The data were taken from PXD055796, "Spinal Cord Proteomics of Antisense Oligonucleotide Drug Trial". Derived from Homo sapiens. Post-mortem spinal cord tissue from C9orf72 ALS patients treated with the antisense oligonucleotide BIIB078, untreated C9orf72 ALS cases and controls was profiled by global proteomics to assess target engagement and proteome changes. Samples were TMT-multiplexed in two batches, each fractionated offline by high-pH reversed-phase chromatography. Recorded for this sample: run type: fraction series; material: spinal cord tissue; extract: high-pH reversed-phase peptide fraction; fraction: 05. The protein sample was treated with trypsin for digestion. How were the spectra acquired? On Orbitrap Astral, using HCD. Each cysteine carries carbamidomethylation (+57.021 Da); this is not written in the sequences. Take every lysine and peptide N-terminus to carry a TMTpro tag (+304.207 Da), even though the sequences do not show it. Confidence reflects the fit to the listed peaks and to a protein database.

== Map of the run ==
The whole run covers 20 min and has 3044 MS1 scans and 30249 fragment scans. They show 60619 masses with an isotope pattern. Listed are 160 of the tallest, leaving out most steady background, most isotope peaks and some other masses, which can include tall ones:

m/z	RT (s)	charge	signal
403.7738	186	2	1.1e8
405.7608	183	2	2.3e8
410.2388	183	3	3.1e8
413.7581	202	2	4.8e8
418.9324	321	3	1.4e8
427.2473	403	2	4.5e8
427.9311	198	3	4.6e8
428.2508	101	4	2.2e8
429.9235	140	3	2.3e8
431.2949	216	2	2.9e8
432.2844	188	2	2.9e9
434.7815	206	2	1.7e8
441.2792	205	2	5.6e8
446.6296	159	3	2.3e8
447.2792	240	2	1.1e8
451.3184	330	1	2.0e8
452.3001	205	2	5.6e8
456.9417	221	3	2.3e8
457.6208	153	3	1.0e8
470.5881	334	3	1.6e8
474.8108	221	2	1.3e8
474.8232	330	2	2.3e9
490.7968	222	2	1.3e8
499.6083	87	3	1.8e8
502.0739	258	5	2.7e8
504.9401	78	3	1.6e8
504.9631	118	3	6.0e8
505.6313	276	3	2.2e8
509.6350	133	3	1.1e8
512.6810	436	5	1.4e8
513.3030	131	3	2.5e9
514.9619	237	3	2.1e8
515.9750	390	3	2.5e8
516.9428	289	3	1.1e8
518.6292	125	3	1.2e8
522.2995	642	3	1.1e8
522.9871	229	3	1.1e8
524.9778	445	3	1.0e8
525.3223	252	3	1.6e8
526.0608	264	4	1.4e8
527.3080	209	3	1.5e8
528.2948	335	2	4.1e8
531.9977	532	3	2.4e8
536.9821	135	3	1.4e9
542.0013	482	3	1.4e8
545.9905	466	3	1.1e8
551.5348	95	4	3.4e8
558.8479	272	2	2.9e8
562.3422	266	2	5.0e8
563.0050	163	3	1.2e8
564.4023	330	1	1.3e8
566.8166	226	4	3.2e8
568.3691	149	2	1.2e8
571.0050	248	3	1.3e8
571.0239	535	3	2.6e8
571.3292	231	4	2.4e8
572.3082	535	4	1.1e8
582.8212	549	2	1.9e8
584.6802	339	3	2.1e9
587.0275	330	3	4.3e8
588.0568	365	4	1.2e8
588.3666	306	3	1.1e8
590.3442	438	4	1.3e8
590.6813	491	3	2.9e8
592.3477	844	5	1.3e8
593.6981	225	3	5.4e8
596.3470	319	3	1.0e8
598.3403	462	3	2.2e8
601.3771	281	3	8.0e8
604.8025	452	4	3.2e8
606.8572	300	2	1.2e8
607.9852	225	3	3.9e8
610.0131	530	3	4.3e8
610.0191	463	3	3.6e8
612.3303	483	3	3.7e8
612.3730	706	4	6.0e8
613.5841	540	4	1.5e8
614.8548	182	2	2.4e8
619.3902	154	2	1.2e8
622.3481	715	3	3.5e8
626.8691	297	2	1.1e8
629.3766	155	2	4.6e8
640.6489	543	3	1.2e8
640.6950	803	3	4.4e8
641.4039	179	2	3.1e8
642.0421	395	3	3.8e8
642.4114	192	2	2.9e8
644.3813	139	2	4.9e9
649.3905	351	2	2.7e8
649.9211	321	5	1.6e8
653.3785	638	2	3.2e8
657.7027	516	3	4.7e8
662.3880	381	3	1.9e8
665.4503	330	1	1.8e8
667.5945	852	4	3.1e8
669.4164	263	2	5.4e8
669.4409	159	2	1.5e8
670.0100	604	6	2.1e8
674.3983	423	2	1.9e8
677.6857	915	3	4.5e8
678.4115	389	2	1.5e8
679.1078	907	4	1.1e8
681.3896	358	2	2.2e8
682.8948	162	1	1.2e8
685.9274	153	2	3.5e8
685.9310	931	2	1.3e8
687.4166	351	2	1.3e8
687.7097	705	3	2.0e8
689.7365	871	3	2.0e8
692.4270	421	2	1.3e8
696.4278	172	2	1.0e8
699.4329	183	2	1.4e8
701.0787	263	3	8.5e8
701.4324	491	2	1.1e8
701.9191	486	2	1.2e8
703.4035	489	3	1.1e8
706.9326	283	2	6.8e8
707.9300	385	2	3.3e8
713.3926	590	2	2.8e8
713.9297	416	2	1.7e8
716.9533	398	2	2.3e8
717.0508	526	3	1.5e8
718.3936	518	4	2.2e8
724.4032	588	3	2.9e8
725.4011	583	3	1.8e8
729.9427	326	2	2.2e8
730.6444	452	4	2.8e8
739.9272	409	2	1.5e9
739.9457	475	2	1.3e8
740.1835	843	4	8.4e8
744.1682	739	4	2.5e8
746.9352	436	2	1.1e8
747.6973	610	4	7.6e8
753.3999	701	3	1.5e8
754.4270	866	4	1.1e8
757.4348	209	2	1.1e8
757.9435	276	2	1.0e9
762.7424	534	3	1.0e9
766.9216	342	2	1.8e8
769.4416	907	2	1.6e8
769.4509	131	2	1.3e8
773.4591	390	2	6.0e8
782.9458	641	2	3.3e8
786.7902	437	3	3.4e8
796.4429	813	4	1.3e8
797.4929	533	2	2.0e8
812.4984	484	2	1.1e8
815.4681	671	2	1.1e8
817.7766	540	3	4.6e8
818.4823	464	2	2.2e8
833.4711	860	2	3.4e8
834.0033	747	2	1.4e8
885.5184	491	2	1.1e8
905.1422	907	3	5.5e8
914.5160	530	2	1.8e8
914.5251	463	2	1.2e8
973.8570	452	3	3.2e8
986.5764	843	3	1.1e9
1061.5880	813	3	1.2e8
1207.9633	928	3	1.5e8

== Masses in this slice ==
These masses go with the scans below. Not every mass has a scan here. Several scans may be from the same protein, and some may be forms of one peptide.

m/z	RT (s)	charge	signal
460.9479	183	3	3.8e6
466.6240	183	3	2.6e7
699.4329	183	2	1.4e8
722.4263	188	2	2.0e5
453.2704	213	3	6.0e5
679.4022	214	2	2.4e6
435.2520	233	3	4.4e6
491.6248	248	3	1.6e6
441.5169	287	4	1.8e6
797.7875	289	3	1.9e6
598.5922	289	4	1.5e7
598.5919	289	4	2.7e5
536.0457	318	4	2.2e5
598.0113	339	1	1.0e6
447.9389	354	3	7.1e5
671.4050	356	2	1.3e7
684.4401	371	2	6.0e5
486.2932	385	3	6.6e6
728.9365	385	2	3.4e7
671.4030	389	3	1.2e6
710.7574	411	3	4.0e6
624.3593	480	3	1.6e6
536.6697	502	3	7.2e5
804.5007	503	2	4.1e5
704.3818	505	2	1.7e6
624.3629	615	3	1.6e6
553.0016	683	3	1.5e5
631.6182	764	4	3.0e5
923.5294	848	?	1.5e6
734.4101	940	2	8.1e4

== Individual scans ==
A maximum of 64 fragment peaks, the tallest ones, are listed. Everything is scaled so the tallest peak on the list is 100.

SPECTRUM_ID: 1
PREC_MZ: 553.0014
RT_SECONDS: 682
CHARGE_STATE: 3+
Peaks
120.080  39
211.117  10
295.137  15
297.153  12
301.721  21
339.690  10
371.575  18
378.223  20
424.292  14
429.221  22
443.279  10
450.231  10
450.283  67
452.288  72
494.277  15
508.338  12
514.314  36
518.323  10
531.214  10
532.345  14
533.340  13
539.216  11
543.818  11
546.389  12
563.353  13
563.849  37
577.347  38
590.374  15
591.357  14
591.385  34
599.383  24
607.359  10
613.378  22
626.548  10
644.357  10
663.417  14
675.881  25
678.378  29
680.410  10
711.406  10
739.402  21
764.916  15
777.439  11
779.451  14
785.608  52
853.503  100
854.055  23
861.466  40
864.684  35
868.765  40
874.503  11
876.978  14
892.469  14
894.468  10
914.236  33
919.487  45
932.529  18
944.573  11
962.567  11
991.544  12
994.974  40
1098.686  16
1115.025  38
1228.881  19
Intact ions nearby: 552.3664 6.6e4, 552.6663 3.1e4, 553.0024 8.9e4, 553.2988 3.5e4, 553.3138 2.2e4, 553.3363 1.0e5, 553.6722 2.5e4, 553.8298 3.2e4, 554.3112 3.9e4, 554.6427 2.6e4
Rank 1: FPEVDVLTK via the M+1 peak
Match probability: 0.40
Identified fragments:
452.29	b1+
678.38	b3+
777.44	b4+
892.47	b5+
991.54	b6+
424.29	a1+
120.08	immonium F

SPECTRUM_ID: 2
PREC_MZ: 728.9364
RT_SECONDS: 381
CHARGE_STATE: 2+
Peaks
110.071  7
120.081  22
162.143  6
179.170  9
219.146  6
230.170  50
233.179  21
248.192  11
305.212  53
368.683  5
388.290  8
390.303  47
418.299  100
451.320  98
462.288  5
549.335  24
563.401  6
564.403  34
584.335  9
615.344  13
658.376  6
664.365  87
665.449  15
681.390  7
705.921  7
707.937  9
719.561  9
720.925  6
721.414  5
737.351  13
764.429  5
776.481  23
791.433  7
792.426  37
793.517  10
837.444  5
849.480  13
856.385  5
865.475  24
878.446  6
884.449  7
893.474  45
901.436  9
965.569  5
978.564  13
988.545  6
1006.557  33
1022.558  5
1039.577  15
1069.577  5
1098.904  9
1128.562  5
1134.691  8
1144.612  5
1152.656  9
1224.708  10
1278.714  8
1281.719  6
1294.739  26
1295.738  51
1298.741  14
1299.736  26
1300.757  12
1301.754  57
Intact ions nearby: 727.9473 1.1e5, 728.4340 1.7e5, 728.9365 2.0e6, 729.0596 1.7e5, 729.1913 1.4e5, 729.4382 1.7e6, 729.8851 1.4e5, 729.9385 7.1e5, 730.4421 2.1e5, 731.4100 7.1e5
Rank 1: IMDQTLK
Match probability: 0.99
Identified fragments:
451.32	y1+
564.40	y2+
665.45	y3+
793.52	y4+
1039.58	y6+
418.30	b1+
549.34	b2+
664.37	b3+
792.43	b4+
893.47	b5+
1006.56	b6+
776.48	y4-NH3+
1022.56	y6-NH3+
988.55	b6-H2O+
390.30	a1+
764.43	a4+
865.48	a5+
978.56	a6+
305.21	intact tag

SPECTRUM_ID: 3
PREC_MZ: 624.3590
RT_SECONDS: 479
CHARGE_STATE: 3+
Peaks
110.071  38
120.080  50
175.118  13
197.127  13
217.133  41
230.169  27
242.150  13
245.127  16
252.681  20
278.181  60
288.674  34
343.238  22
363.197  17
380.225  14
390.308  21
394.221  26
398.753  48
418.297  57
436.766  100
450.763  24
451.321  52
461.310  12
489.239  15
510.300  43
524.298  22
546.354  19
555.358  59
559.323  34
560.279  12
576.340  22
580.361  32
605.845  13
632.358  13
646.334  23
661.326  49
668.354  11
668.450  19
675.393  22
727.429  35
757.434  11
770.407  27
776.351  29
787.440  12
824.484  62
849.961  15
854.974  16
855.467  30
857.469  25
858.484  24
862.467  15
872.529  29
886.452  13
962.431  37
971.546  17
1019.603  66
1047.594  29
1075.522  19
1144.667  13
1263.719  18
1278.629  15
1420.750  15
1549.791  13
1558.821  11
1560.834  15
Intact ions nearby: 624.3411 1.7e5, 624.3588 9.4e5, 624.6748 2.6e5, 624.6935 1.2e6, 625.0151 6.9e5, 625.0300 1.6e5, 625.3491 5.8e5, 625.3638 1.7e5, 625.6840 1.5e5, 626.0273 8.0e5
Rank 1: RDPNLFPFEK
Match probability: 0.99
Identified fragments:
451.32	y1+
580.36	y2+
727.43	y3+
824.48	y4+
971.55	y5+
461.31	b1+
576.34	b2+
288.67	b2++
787.44	b4+
394.22	b4++
450.76	b5++
1047.59	b6+
524.30	b6++
1420.75	b9+
770.41	b4-NH3+
120.08	immonium F

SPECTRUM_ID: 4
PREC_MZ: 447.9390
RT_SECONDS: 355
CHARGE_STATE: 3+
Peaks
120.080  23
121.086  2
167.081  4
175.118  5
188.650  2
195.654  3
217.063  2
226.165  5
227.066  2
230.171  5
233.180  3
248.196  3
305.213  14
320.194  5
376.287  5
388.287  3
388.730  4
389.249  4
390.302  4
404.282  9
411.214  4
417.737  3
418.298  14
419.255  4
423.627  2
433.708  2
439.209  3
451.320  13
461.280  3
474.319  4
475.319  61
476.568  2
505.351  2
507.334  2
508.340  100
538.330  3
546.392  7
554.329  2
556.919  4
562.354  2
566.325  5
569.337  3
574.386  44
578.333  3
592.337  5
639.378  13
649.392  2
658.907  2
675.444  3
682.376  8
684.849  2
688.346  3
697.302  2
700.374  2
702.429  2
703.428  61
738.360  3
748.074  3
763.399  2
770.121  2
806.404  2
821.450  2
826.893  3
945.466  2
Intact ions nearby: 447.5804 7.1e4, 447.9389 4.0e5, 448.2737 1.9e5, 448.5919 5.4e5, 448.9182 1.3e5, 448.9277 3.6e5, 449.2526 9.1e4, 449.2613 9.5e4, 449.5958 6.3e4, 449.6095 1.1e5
Rank 1: LGVEMGK
Match probability: 0.95
Identified fragments:
451.32	y1+
226.17	y1++
508.34	y2+
639.38	y3+
320.19	y3++
418.30	b1+
475.32	b2+
574.39	b3+
703.43	b4+
390.30	a1+
546.39	a3+
305.21	intact tag

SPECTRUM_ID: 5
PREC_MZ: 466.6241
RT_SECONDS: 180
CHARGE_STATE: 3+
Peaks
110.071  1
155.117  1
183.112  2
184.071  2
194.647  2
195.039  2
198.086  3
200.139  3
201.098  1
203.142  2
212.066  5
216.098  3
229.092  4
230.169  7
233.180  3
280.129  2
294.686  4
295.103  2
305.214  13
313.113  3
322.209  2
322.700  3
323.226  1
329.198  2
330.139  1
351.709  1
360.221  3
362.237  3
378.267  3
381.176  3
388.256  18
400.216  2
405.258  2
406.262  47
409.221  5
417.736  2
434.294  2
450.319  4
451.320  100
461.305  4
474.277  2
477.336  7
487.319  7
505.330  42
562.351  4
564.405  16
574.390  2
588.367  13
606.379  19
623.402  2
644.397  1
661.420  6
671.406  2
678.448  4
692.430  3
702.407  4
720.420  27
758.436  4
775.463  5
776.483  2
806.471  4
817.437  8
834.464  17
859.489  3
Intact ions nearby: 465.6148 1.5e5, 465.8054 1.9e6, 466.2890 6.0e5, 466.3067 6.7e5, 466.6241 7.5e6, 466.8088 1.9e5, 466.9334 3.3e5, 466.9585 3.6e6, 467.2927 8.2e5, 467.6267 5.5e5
Rank 1: TVTNNLK
Match probability: 0.99
Identified fragments:
451.32	y1+
564.41	y2+
678.45	y3+
406.26	b1+
505.33	b2+
606.38	b3+
720.42	b4+
834.46	b5+
434.29	y1-NH3+
661.42	y3-NH3+
775.46	y4-NH3+
487.32	b2-H2O+
588.37	b3-H2O+
702.41	b4-H2O+
817.44	b5-NH3+
378.27	a1+
477.34	a2+
692.43	a4+
806.47	a5+
198.09	int TN-H2O
201.10	int NN-CO
216.10	int TN
229.09	int NN
330.14	int TNN
305.21	intact tag

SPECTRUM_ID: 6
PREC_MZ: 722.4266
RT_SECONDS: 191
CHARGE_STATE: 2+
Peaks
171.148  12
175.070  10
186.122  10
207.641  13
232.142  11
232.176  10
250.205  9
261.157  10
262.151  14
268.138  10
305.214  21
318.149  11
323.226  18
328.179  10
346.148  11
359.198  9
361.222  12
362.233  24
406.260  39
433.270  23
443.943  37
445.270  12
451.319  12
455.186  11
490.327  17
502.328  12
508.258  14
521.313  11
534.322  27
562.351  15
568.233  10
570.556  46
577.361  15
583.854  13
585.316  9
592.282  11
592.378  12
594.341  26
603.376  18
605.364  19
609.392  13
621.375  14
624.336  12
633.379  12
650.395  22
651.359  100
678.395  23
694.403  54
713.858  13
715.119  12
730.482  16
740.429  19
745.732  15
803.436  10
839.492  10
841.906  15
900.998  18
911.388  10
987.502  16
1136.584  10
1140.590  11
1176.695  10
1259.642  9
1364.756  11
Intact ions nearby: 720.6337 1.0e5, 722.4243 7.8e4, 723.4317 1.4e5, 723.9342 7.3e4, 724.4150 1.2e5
Rank 1: QTAVTMGK
Match probability: 0.35
Competing matches: GAATMSLGK, probability 0.25
More than one peptide fits the precursor and some of the fragments.
Identified fragments for the leading candidate:
451.32	y1+
740.43	y4+
839.49	y5+
433.27	b1+
534.32	b2+
605.36	b3+
490.33	y2-H2O+
621.38	y3-H2O+
577.36	a3+
305.21	intact tag

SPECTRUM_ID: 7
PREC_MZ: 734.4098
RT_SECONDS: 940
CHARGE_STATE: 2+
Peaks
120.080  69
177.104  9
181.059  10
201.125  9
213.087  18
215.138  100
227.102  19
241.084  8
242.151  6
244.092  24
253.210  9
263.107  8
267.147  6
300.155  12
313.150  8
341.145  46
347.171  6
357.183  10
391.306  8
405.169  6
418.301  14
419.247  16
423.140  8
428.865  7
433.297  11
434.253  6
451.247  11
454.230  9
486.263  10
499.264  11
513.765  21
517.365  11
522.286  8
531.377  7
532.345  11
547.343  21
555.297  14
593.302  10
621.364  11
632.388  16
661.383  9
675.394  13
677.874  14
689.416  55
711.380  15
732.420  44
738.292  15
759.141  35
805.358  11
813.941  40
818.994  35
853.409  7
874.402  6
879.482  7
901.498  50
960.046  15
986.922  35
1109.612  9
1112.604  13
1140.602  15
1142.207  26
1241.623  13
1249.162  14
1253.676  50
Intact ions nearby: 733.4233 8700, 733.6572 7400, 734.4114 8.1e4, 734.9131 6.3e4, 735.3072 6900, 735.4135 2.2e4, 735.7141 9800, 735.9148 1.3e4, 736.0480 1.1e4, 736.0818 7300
Rank 1: EIQGFFNIPV
Match probability: 0.99
Identified fragments:
215.14	y2+
434.25	b1+
547.34	b2+
675.39	b3+
732.42	b4+
879.48	b5+
1140.60	b7+
1253.68	b8+
1112.60	a7+
120.08	immonium F

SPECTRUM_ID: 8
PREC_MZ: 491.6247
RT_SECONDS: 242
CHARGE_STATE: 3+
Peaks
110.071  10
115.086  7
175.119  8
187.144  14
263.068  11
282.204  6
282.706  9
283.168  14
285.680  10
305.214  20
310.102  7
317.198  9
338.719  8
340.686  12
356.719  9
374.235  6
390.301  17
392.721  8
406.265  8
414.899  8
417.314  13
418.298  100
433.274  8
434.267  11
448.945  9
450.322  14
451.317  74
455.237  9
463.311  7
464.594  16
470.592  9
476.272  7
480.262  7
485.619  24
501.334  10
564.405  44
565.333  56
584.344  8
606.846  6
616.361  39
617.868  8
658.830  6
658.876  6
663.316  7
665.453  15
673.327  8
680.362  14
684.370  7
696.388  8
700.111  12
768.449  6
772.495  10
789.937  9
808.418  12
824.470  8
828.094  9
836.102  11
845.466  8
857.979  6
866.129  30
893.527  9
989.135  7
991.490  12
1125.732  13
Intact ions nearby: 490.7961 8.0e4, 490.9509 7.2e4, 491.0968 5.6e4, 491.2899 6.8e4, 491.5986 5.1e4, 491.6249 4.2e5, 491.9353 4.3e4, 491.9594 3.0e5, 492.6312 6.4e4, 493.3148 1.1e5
Relative to scan 2, the neutral mass is about 15.99 Da heavier. The peaks in common include that scan's b1+, y1+, y2+ and y3+. Moved by the same mass: that scan's b2+ to 565.33, b3+ to 680.36, b4+ to 808.42.
Rank 1: IM(+15.99)DQTLK
Match probability: 0.99
Identified fragments:
451.32	y1+
564.41	y2+
282.71	y2++
665.45	y3+
418.30	b1+
565.33	b2+
680.36	b3+
808.42	b4+
501.33	b2-CH4SO+
616.36	b3-CH4SO+
845.47	b5-CH4SO+
390.30	a1+
485.62	precursor-H2O+++
305.21	intact tag

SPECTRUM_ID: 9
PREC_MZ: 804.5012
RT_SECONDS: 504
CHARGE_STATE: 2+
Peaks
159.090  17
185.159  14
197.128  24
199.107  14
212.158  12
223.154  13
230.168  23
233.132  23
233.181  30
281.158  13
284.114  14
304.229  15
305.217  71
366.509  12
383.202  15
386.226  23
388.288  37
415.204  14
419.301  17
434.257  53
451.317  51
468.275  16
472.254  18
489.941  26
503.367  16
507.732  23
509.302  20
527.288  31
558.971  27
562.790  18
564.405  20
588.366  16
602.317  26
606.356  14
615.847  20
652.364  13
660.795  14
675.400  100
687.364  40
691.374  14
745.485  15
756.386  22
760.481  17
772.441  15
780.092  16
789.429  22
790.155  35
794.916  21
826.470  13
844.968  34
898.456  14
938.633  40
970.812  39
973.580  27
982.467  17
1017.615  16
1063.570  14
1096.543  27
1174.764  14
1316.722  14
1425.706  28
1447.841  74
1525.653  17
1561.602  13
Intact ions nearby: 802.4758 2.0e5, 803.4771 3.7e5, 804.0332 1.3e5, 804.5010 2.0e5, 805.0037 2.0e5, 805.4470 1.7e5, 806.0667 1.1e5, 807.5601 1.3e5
Rank 1: EIGAAVQALK
Match probability: 0.98
Identified fragments:
451.32	y1+
564.41	y2+
1174.76	y9+
434.26	b1+
675.40	b4+
973.58	b7+
745.49	y4-H2O+
305.22	intact tag

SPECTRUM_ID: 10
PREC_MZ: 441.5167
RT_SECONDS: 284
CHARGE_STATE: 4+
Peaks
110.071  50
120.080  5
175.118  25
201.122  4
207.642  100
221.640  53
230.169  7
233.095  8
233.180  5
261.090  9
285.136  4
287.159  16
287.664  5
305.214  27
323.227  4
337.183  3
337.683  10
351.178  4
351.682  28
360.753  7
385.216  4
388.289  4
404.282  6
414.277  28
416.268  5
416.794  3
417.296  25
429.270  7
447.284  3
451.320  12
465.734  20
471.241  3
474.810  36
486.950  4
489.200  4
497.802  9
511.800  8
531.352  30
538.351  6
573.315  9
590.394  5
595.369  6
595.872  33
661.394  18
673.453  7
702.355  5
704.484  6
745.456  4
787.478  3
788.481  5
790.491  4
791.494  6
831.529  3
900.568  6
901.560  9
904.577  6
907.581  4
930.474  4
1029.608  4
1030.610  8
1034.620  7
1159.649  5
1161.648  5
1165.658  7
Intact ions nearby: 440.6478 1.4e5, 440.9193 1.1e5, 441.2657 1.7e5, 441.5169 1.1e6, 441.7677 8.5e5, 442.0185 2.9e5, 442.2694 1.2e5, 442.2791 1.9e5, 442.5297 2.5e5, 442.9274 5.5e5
Rank 1: HMEIDIIKR
Match probability: 0.99
Identified fragments:
175.12	y1+
360.75	y3++
417.30	y4++
474.81	y5++
531.35	y6++
595.87	y7++
661.39	y8++
221.64	b1++
573.32	b2+
287.16	b2++
702.36	b3+
351.68	b3++
930.47	b5+
465.73	b5++
590.39	y2-NH3+
414.28	a1+
233.10	int ME-CO
261.09	int ME
471.24	int EIDI
489.20	int MEID
110.07	immonium H
305.21	intact tag

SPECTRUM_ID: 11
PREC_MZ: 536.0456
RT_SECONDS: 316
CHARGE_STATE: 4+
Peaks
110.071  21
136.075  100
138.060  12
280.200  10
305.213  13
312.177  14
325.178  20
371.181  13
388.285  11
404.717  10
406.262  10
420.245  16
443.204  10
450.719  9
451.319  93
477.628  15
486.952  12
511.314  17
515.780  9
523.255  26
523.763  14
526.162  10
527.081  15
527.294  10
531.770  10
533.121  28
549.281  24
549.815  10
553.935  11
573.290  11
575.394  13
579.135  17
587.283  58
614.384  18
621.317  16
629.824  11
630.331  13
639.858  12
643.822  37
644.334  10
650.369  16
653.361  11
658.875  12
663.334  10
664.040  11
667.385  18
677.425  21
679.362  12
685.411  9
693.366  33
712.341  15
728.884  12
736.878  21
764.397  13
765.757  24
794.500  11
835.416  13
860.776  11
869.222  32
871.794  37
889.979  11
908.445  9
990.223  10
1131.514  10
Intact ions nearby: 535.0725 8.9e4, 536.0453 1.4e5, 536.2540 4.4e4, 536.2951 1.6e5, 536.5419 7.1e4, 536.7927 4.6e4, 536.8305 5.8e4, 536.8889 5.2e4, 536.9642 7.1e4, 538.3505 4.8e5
Rank 1: TNEQMHQLVAAYK
Match probability: 0.99
Identified fragments:
451.32	y1+
614.38	y2+
685.41	y3+
406.26	b1+
908.45	b5+
523.26	b6++
587.28	b7++
643.82	b8++
693.37	b9++
728.88	b10++
764.40	b11++
110.07	immonium H
136.08	immonium Y
305.21	intact tag

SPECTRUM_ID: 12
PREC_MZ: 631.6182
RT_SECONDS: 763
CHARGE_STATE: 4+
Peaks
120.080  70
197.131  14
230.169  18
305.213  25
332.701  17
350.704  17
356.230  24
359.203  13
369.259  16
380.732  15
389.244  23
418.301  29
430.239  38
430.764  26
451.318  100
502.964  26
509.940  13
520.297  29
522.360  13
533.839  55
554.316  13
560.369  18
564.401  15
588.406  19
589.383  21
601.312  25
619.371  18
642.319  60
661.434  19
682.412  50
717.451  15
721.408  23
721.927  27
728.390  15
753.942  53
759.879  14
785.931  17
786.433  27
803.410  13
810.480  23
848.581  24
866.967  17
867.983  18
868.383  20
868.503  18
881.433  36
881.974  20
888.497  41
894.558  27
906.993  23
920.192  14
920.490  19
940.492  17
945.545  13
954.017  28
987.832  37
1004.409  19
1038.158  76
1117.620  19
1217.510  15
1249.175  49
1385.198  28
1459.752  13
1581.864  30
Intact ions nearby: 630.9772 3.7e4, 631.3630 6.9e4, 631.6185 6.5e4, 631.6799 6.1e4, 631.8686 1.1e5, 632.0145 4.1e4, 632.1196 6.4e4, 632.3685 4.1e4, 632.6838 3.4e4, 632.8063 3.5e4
Rank 1: KIESLM(+15.99)DEIEFLK
Match probability: 0.99
Identified fragments:
451.32	y1+
564.40	y2+
369.26	b1++
533.84	b4++
721.41	b7++
785.93	b8++
906.99	b10++
120.08	immonium F
305.21	intact tag
786.43	b8++ iso1

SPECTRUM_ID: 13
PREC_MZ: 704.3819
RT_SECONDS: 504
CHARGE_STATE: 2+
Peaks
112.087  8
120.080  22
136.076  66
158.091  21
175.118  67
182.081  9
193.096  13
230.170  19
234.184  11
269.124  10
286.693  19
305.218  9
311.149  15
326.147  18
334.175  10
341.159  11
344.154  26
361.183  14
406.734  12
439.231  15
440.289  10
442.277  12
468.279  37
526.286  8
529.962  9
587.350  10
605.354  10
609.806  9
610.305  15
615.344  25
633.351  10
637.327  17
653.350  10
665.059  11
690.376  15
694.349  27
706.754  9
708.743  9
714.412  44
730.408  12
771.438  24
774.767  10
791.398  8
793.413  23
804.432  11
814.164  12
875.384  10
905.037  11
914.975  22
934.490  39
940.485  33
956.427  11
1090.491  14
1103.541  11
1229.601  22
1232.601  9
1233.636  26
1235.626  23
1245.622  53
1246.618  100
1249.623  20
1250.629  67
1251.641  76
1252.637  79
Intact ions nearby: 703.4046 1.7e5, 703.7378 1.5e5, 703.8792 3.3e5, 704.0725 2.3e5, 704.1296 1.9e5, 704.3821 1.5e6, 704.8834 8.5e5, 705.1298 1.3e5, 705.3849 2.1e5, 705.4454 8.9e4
Rank 1: YFVGYLGER
Match probability: 0.99
Identified fragments:
175.12	y1+
361.18	y3+
637.33	y5+
694.35	y6+
793.41	y7+
940.49	y8+
468.28	b1+
615.34	b2+
714.41	b3+
771.44	b4+
934.49	b5+
1233.64	b8+
158.09	y1-NH3+
344.15	y3-NH3+
587.35	a2+
334.18	int GYL
112.09	immonium R-NH3
120.08	immonium F
136.08	immonium Y

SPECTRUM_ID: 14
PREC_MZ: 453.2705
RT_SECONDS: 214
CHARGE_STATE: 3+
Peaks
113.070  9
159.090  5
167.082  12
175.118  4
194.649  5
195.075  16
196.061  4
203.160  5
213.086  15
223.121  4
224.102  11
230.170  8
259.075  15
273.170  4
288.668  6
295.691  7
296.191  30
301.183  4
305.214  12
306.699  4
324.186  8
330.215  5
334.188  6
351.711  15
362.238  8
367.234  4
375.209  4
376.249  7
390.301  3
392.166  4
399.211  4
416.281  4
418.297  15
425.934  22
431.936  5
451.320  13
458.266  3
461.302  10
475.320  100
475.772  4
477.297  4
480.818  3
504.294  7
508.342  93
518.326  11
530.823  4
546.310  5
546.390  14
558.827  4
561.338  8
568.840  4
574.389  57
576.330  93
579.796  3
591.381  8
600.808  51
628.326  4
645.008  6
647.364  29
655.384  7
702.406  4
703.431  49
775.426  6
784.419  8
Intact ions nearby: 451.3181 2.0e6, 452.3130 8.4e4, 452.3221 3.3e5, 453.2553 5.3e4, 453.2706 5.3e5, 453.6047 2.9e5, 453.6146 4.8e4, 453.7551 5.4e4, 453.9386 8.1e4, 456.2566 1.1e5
Against scan 4, the neutral mass is about 15.99 Da heavier. The peaks in common include that scan's b1+, b2+, b3+, b4+, y1+ and y2+.
Rank 1: LGVEM(+15.99)GK
Match probability: 0.99
Identified fragments:
451.32	y1+
508.34	y2+
784.42	y4+
418.30	b1+
475.32	b2+
574.39	b3+
703.43	b4+
591.38	y3-CH4SO+
390.30	a1+
546.39	a3+
431.94	precursor-CH4SO+++
305.21	intact tag

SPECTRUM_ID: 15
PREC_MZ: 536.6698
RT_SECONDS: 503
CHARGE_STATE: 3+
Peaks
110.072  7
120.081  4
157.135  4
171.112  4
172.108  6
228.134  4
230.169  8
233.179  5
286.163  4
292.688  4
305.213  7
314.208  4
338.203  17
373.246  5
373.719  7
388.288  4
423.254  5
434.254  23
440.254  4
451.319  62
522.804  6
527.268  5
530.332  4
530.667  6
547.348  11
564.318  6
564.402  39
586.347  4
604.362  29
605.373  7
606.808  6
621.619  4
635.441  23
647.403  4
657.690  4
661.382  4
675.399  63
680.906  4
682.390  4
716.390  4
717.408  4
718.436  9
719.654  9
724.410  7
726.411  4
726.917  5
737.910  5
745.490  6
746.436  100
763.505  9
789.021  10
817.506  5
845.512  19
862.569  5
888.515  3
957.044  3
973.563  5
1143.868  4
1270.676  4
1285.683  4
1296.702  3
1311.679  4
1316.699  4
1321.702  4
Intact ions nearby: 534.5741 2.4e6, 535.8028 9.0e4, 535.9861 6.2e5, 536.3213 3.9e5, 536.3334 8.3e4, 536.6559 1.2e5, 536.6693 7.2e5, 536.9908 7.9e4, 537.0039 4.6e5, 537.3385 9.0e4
The same neutral mass as scan 9, at another charge and at about the same time. Shared peaks include that scan's b1+, b4+, b7+, y1+ and y2+.
Rank 1: EIGAAVQALK
Match probability: 0.99
Identified fragments:
451.32	y1+
564.40	y2+
635.44	y3+
763.51	y4+
862.57	y5+
434.25	b1+
604.36	b3+
675.40	b4+
746.44	b5+
845.51	b6+
973.56	b7+
745.49	y4-H2O+
586.35	b3-H2O+
647.40	a4+
718.44	a5+
817.51	a6+
530.67	precursor-H2O+++
171.11	int IG
228.13	int VQ
305.21	intact tag

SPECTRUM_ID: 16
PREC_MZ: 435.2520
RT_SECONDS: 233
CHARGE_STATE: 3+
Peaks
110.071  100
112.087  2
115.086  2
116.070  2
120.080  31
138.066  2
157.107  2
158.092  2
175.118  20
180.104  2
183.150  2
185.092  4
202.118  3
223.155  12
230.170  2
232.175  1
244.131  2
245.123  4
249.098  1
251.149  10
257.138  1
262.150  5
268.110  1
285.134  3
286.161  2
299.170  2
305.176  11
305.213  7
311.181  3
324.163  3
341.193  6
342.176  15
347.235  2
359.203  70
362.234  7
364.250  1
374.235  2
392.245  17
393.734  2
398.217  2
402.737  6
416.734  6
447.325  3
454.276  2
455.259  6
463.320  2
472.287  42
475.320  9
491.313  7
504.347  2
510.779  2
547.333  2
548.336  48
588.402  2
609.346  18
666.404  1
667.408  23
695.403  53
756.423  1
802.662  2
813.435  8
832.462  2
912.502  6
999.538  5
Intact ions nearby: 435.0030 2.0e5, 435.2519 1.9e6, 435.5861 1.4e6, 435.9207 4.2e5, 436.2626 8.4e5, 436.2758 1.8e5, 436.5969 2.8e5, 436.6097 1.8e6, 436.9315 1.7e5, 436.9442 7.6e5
Rank 1: SVGFHLPSR
Match probability: 0.99
Identified fragments:
175.12	y1+
262.15	y2+
359.20	y3+
180.10	y3++
472.29	y4+
609.35	y5+
305.18	y5++
813.44	y7+
912.50	y8+
392.25	b1+
491.31	b2+
548.34	b3+
695.40	b4+
832.46	b5+
416.73	b5++
157.11	y1-H2O+
158.09	y1-NH3+
245.12	y2-NH3+
341.19	y3-H2O+
342.18	y3-NH3+
454.28	y4-H2O+
455.26	y4-NH3+
398.22	y7-H2O++
364.25	a1+
463.32	a2+
667.41	a4+
185.09	int PS
223.16	int HL-CO
251.15	int HL
257.14	int FH-CO
285.13	int FH
110.07	immonium H
112.09	immonium R-NH3
120.08	immonium F
305.21	intact tag

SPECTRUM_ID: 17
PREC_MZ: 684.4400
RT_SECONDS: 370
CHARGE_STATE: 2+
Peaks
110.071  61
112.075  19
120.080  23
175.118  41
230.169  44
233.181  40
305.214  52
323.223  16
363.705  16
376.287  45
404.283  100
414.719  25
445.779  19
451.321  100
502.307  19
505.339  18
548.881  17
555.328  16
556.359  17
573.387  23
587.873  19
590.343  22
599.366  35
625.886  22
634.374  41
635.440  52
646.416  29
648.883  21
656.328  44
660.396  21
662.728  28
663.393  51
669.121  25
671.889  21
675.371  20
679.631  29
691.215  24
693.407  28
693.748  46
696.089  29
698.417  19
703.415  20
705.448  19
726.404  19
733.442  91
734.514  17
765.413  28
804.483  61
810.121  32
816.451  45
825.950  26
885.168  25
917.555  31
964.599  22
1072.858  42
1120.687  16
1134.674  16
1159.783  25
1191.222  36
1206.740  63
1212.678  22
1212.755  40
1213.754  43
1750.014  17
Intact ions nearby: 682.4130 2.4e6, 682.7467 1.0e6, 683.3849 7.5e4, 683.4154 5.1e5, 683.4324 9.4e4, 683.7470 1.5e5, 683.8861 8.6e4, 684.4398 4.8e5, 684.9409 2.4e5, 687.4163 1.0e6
Rank 1: VTEVALK
Match probability: 0.98
Identified fragments:
451.32	y1+
635.44	y3+
734.51	y4+
964.60	y6+
404.28	b1+
505.34	b2+
634.37	b3+
733.44	b4+
804.48	b5+
917.56	b6+
376.29	a1+
705.45	a4+
305.21	intact tag

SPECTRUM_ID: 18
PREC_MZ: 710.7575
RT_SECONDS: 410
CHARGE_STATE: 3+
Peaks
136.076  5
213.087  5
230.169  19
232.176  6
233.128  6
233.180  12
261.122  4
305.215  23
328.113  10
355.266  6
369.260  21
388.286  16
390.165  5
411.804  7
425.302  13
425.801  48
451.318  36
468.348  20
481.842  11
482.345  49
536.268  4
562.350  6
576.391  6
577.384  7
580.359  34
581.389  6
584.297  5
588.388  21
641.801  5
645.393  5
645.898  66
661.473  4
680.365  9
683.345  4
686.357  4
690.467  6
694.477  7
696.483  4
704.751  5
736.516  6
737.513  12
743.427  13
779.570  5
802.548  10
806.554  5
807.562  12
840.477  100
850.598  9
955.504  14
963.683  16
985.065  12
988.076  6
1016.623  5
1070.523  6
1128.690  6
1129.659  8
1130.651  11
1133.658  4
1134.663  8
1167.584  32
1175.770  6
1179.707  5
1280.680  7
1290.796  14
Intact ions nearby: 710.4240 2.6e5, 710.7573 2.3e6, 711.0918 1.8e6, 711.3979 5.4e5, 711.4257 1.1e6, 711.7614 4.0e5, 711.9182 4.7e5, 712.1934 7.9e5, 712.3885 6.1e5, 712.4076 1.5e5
Rank 1: KLLPDDPYEK
Match probability: 0.99
Identified fragments:
451.32	y1+
580.36	y2+
743.43	y3+
840.48	y4+
955.50	y5+
1070.52	y6+
1167.58	y7+
584.30	y7++
1280.68	y8+
737.51	b1+
369.26	b1++
850.60	b2+
425.80	b2++
963.68	b3+
482.35	b3++
1175.77	b5+
588.39	b5++
1290.80	b6+
645.90	b6++
562.35	y2-H2O+
704.75	precursor-H2O+++
213.09	int PD
233.13	int PY-CO
261.12	int PY
328.11	int PDD
390.17	int PYE
136.08	immonium Y
305.22	intact tag

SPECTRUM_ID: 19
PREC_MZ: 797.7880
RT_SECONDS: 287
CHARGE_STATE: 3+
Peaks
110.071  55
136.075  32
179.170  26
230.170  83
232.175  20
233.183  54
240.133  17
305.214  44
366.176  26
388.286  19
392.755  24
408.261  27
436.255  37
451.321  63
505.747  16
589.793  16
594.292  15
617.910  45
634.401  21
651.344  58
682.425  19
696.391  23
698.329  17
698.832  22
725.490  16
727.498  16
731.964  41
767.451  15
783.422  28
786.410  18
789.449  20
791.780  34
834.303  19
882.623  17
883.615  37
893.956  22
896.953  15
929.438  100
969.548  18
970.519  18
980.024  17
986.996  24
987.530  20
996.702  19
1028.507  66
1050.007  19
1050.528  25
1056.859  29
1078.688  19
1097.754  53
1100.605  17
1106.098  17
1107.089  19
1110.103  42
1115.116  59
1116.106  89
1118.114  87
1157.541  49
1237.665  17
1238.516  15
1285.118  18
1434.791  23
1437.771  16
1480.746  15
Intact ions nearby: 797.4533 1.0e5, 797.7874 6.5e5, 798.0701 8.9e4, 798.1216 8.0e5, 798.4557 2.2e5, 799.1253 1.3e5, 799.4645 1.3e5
Rank 1: MTNYDVEHTIKK
Match probability: 0.99
Identified fragments:
451.32	y1+
883.62	y2+
996.70	y3+
1097.75	y4+
617.91	y5++
682.43	y6++
731.96	y7++
436.26	b1+
651.34	b3+
929.44	b5+
1028.51	b6+
1157.54	b7+
698.33	b9++
969.55	y11-H2O++
408.26	a1+
791.78	precursor-H2O+++
366.18	int VEH
110.07	immonium H
136.08	immonium Y
305.21	intact tag
698.83	b9++ iso1

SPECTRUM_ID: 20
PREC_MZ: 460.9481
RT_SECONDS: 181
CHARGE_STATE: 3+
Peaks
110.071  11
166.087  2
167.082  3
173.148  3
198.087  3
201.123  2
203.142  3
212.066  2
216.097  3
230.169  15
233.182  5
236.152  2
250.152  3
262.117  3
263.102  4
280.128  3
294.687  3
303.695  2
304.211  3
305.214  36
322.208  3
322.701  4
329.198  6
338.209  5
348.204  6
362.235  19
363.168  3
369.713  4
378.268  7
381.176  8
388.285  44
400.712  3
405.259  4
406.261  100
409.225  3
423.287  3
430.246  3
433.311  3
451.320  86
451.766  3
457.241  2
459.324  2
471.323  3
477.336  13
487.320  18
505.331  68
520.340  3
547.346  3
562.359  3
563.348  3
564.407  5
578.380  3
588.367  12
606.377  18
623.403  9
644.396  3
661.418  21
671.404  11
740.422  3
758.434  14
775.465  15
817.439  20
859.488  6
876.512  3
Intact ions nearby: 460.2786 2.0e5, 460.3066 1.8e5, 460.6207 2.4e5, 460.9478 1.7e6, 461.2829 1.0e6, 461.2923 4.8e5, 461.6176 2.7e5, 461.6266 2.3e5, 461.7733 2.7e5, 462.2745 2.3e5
Relative to scan 5, this peptide measures about 17.03 Da lighter. Shared peaks include that scan's b1+, b2+, b3+, y1+ and y2+. Shifted by that mass: that scan's b5+ to 817.44, y3+ to 661.42.
Rank 1: TVTNN(-17.03)LK
Match probability: 0.70
Identified fragments:
451.32	y1+
564.41	y2+
661.42	y3+
775.47	y4+
876.51	y5+
406.26	b1+
505.33	b2+
606.38	b3+
817.44	b5+
433.31	y1-H2O+
644.40	y3-NH3+
322.70	y3-NH3++
758.43	y4-NH3+
859.49	y5-NH3+
430.25	y5-NH3++
487.32	b2-H2O+
588.37	b3-H2O+
378.27	a1+
477.34	a2+
578.38	a3+
198.09	int TN-H2O
201.12	int VT
212.07	int NN(-17.03)
216.10	int TN
305.21	intact tag

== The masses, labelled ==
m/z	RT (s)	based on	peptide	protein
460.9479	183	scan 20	TVTNN(-17.03)LK (uncertain)	TPM1, if the peptide is right
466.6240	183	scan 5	TVTNNLK	TPM1
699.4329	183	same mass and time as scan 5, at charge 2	TVTNNLK	TPM1
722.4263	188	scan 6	QTAVTMGK (only a guess)	CHMP1B, if the peptide is right
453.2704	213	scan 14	LGVEM(+15.99)GK	PRPSAP2
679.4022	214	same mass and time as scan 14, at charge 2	LGVEM(+15.99)GK	PRPSAP2
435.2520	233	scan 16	SVGFHLPSR	APOB
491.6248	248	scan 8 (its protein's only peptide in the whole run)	IM(+15.99)DQTLK	TPM1 (or a close relative) (rests on one peptide)
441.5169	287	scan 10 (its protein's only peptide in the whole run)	HMEIDIIKR	VPS26B (rests on one peptide)
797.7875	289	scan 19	MTNYDVEHTIKK	ANXA6
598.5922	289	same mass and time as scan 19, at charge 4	MTNYDVEHTIKK	ANXA6
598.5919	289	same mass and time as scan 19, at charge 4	MTNYDVEHTIKK	ANXA6
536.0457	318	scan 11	TNEQMHQLVAAYK	ANXA6
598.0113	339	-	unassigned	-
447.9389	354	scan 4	LGVEMGK	PRPSAP2
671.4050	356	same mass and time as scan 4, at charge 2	LGVEMGK	PRPSAP2
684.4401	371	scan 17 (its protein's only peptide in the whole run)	VTEVALK	AKAP12 (rests on one peptide)
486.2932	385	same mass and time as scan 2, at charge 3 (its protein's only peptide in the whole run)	IMDQTLK	TPM1 (or a close relative) (rests on one peptide)
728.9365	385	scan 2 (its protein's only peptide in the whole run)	IMDQTLK	TPM1 (or a close relative) (rests on one peptide)
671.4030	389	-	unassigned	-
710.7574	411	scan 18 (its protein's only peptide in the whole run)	KLLPDDPYEK	GSTO1 (rests on one peptide)
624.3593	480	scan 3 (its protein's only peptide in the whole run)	RDPNLFPFEK	MRPL40 (rests on one peptide)
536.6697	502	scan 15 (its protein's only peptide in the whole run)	EIGAAVQALK	PLEKHA2 (rests on one peptide)
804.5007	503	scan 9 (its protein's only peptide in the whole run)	EIGAAVQALK	PLEKHA2 (rests on one peptide)
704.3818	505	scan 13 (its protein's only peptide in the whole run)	YFVGYLGER	ALOX5AP (rests on one peptide)
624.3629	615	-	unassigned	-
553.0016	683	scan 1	FPEVDVLTK via the M+1 peak (only a guess)	APOB, if the peptide is right
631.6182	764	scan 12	KIESLM(+15.99)DEIEFLK	PRPH
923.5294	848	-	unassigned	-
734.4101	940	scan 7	EIQGFFNIPV	PRPSAP2

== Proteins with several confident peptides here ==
- Scans 4, 7 and 14: 2 peptides of Phosphoribosyl pyrophosphate synthase-associated protein 2 (PRPSAP2, O60256). These scans cover residues 42-48 and 151-160 of its 369 residues.
- Scans 11 and 19: 2 peptides of Annexin A6 (ANXA6, P08133). These scans cover residues 123-135 and 569-580 of its 673 residues.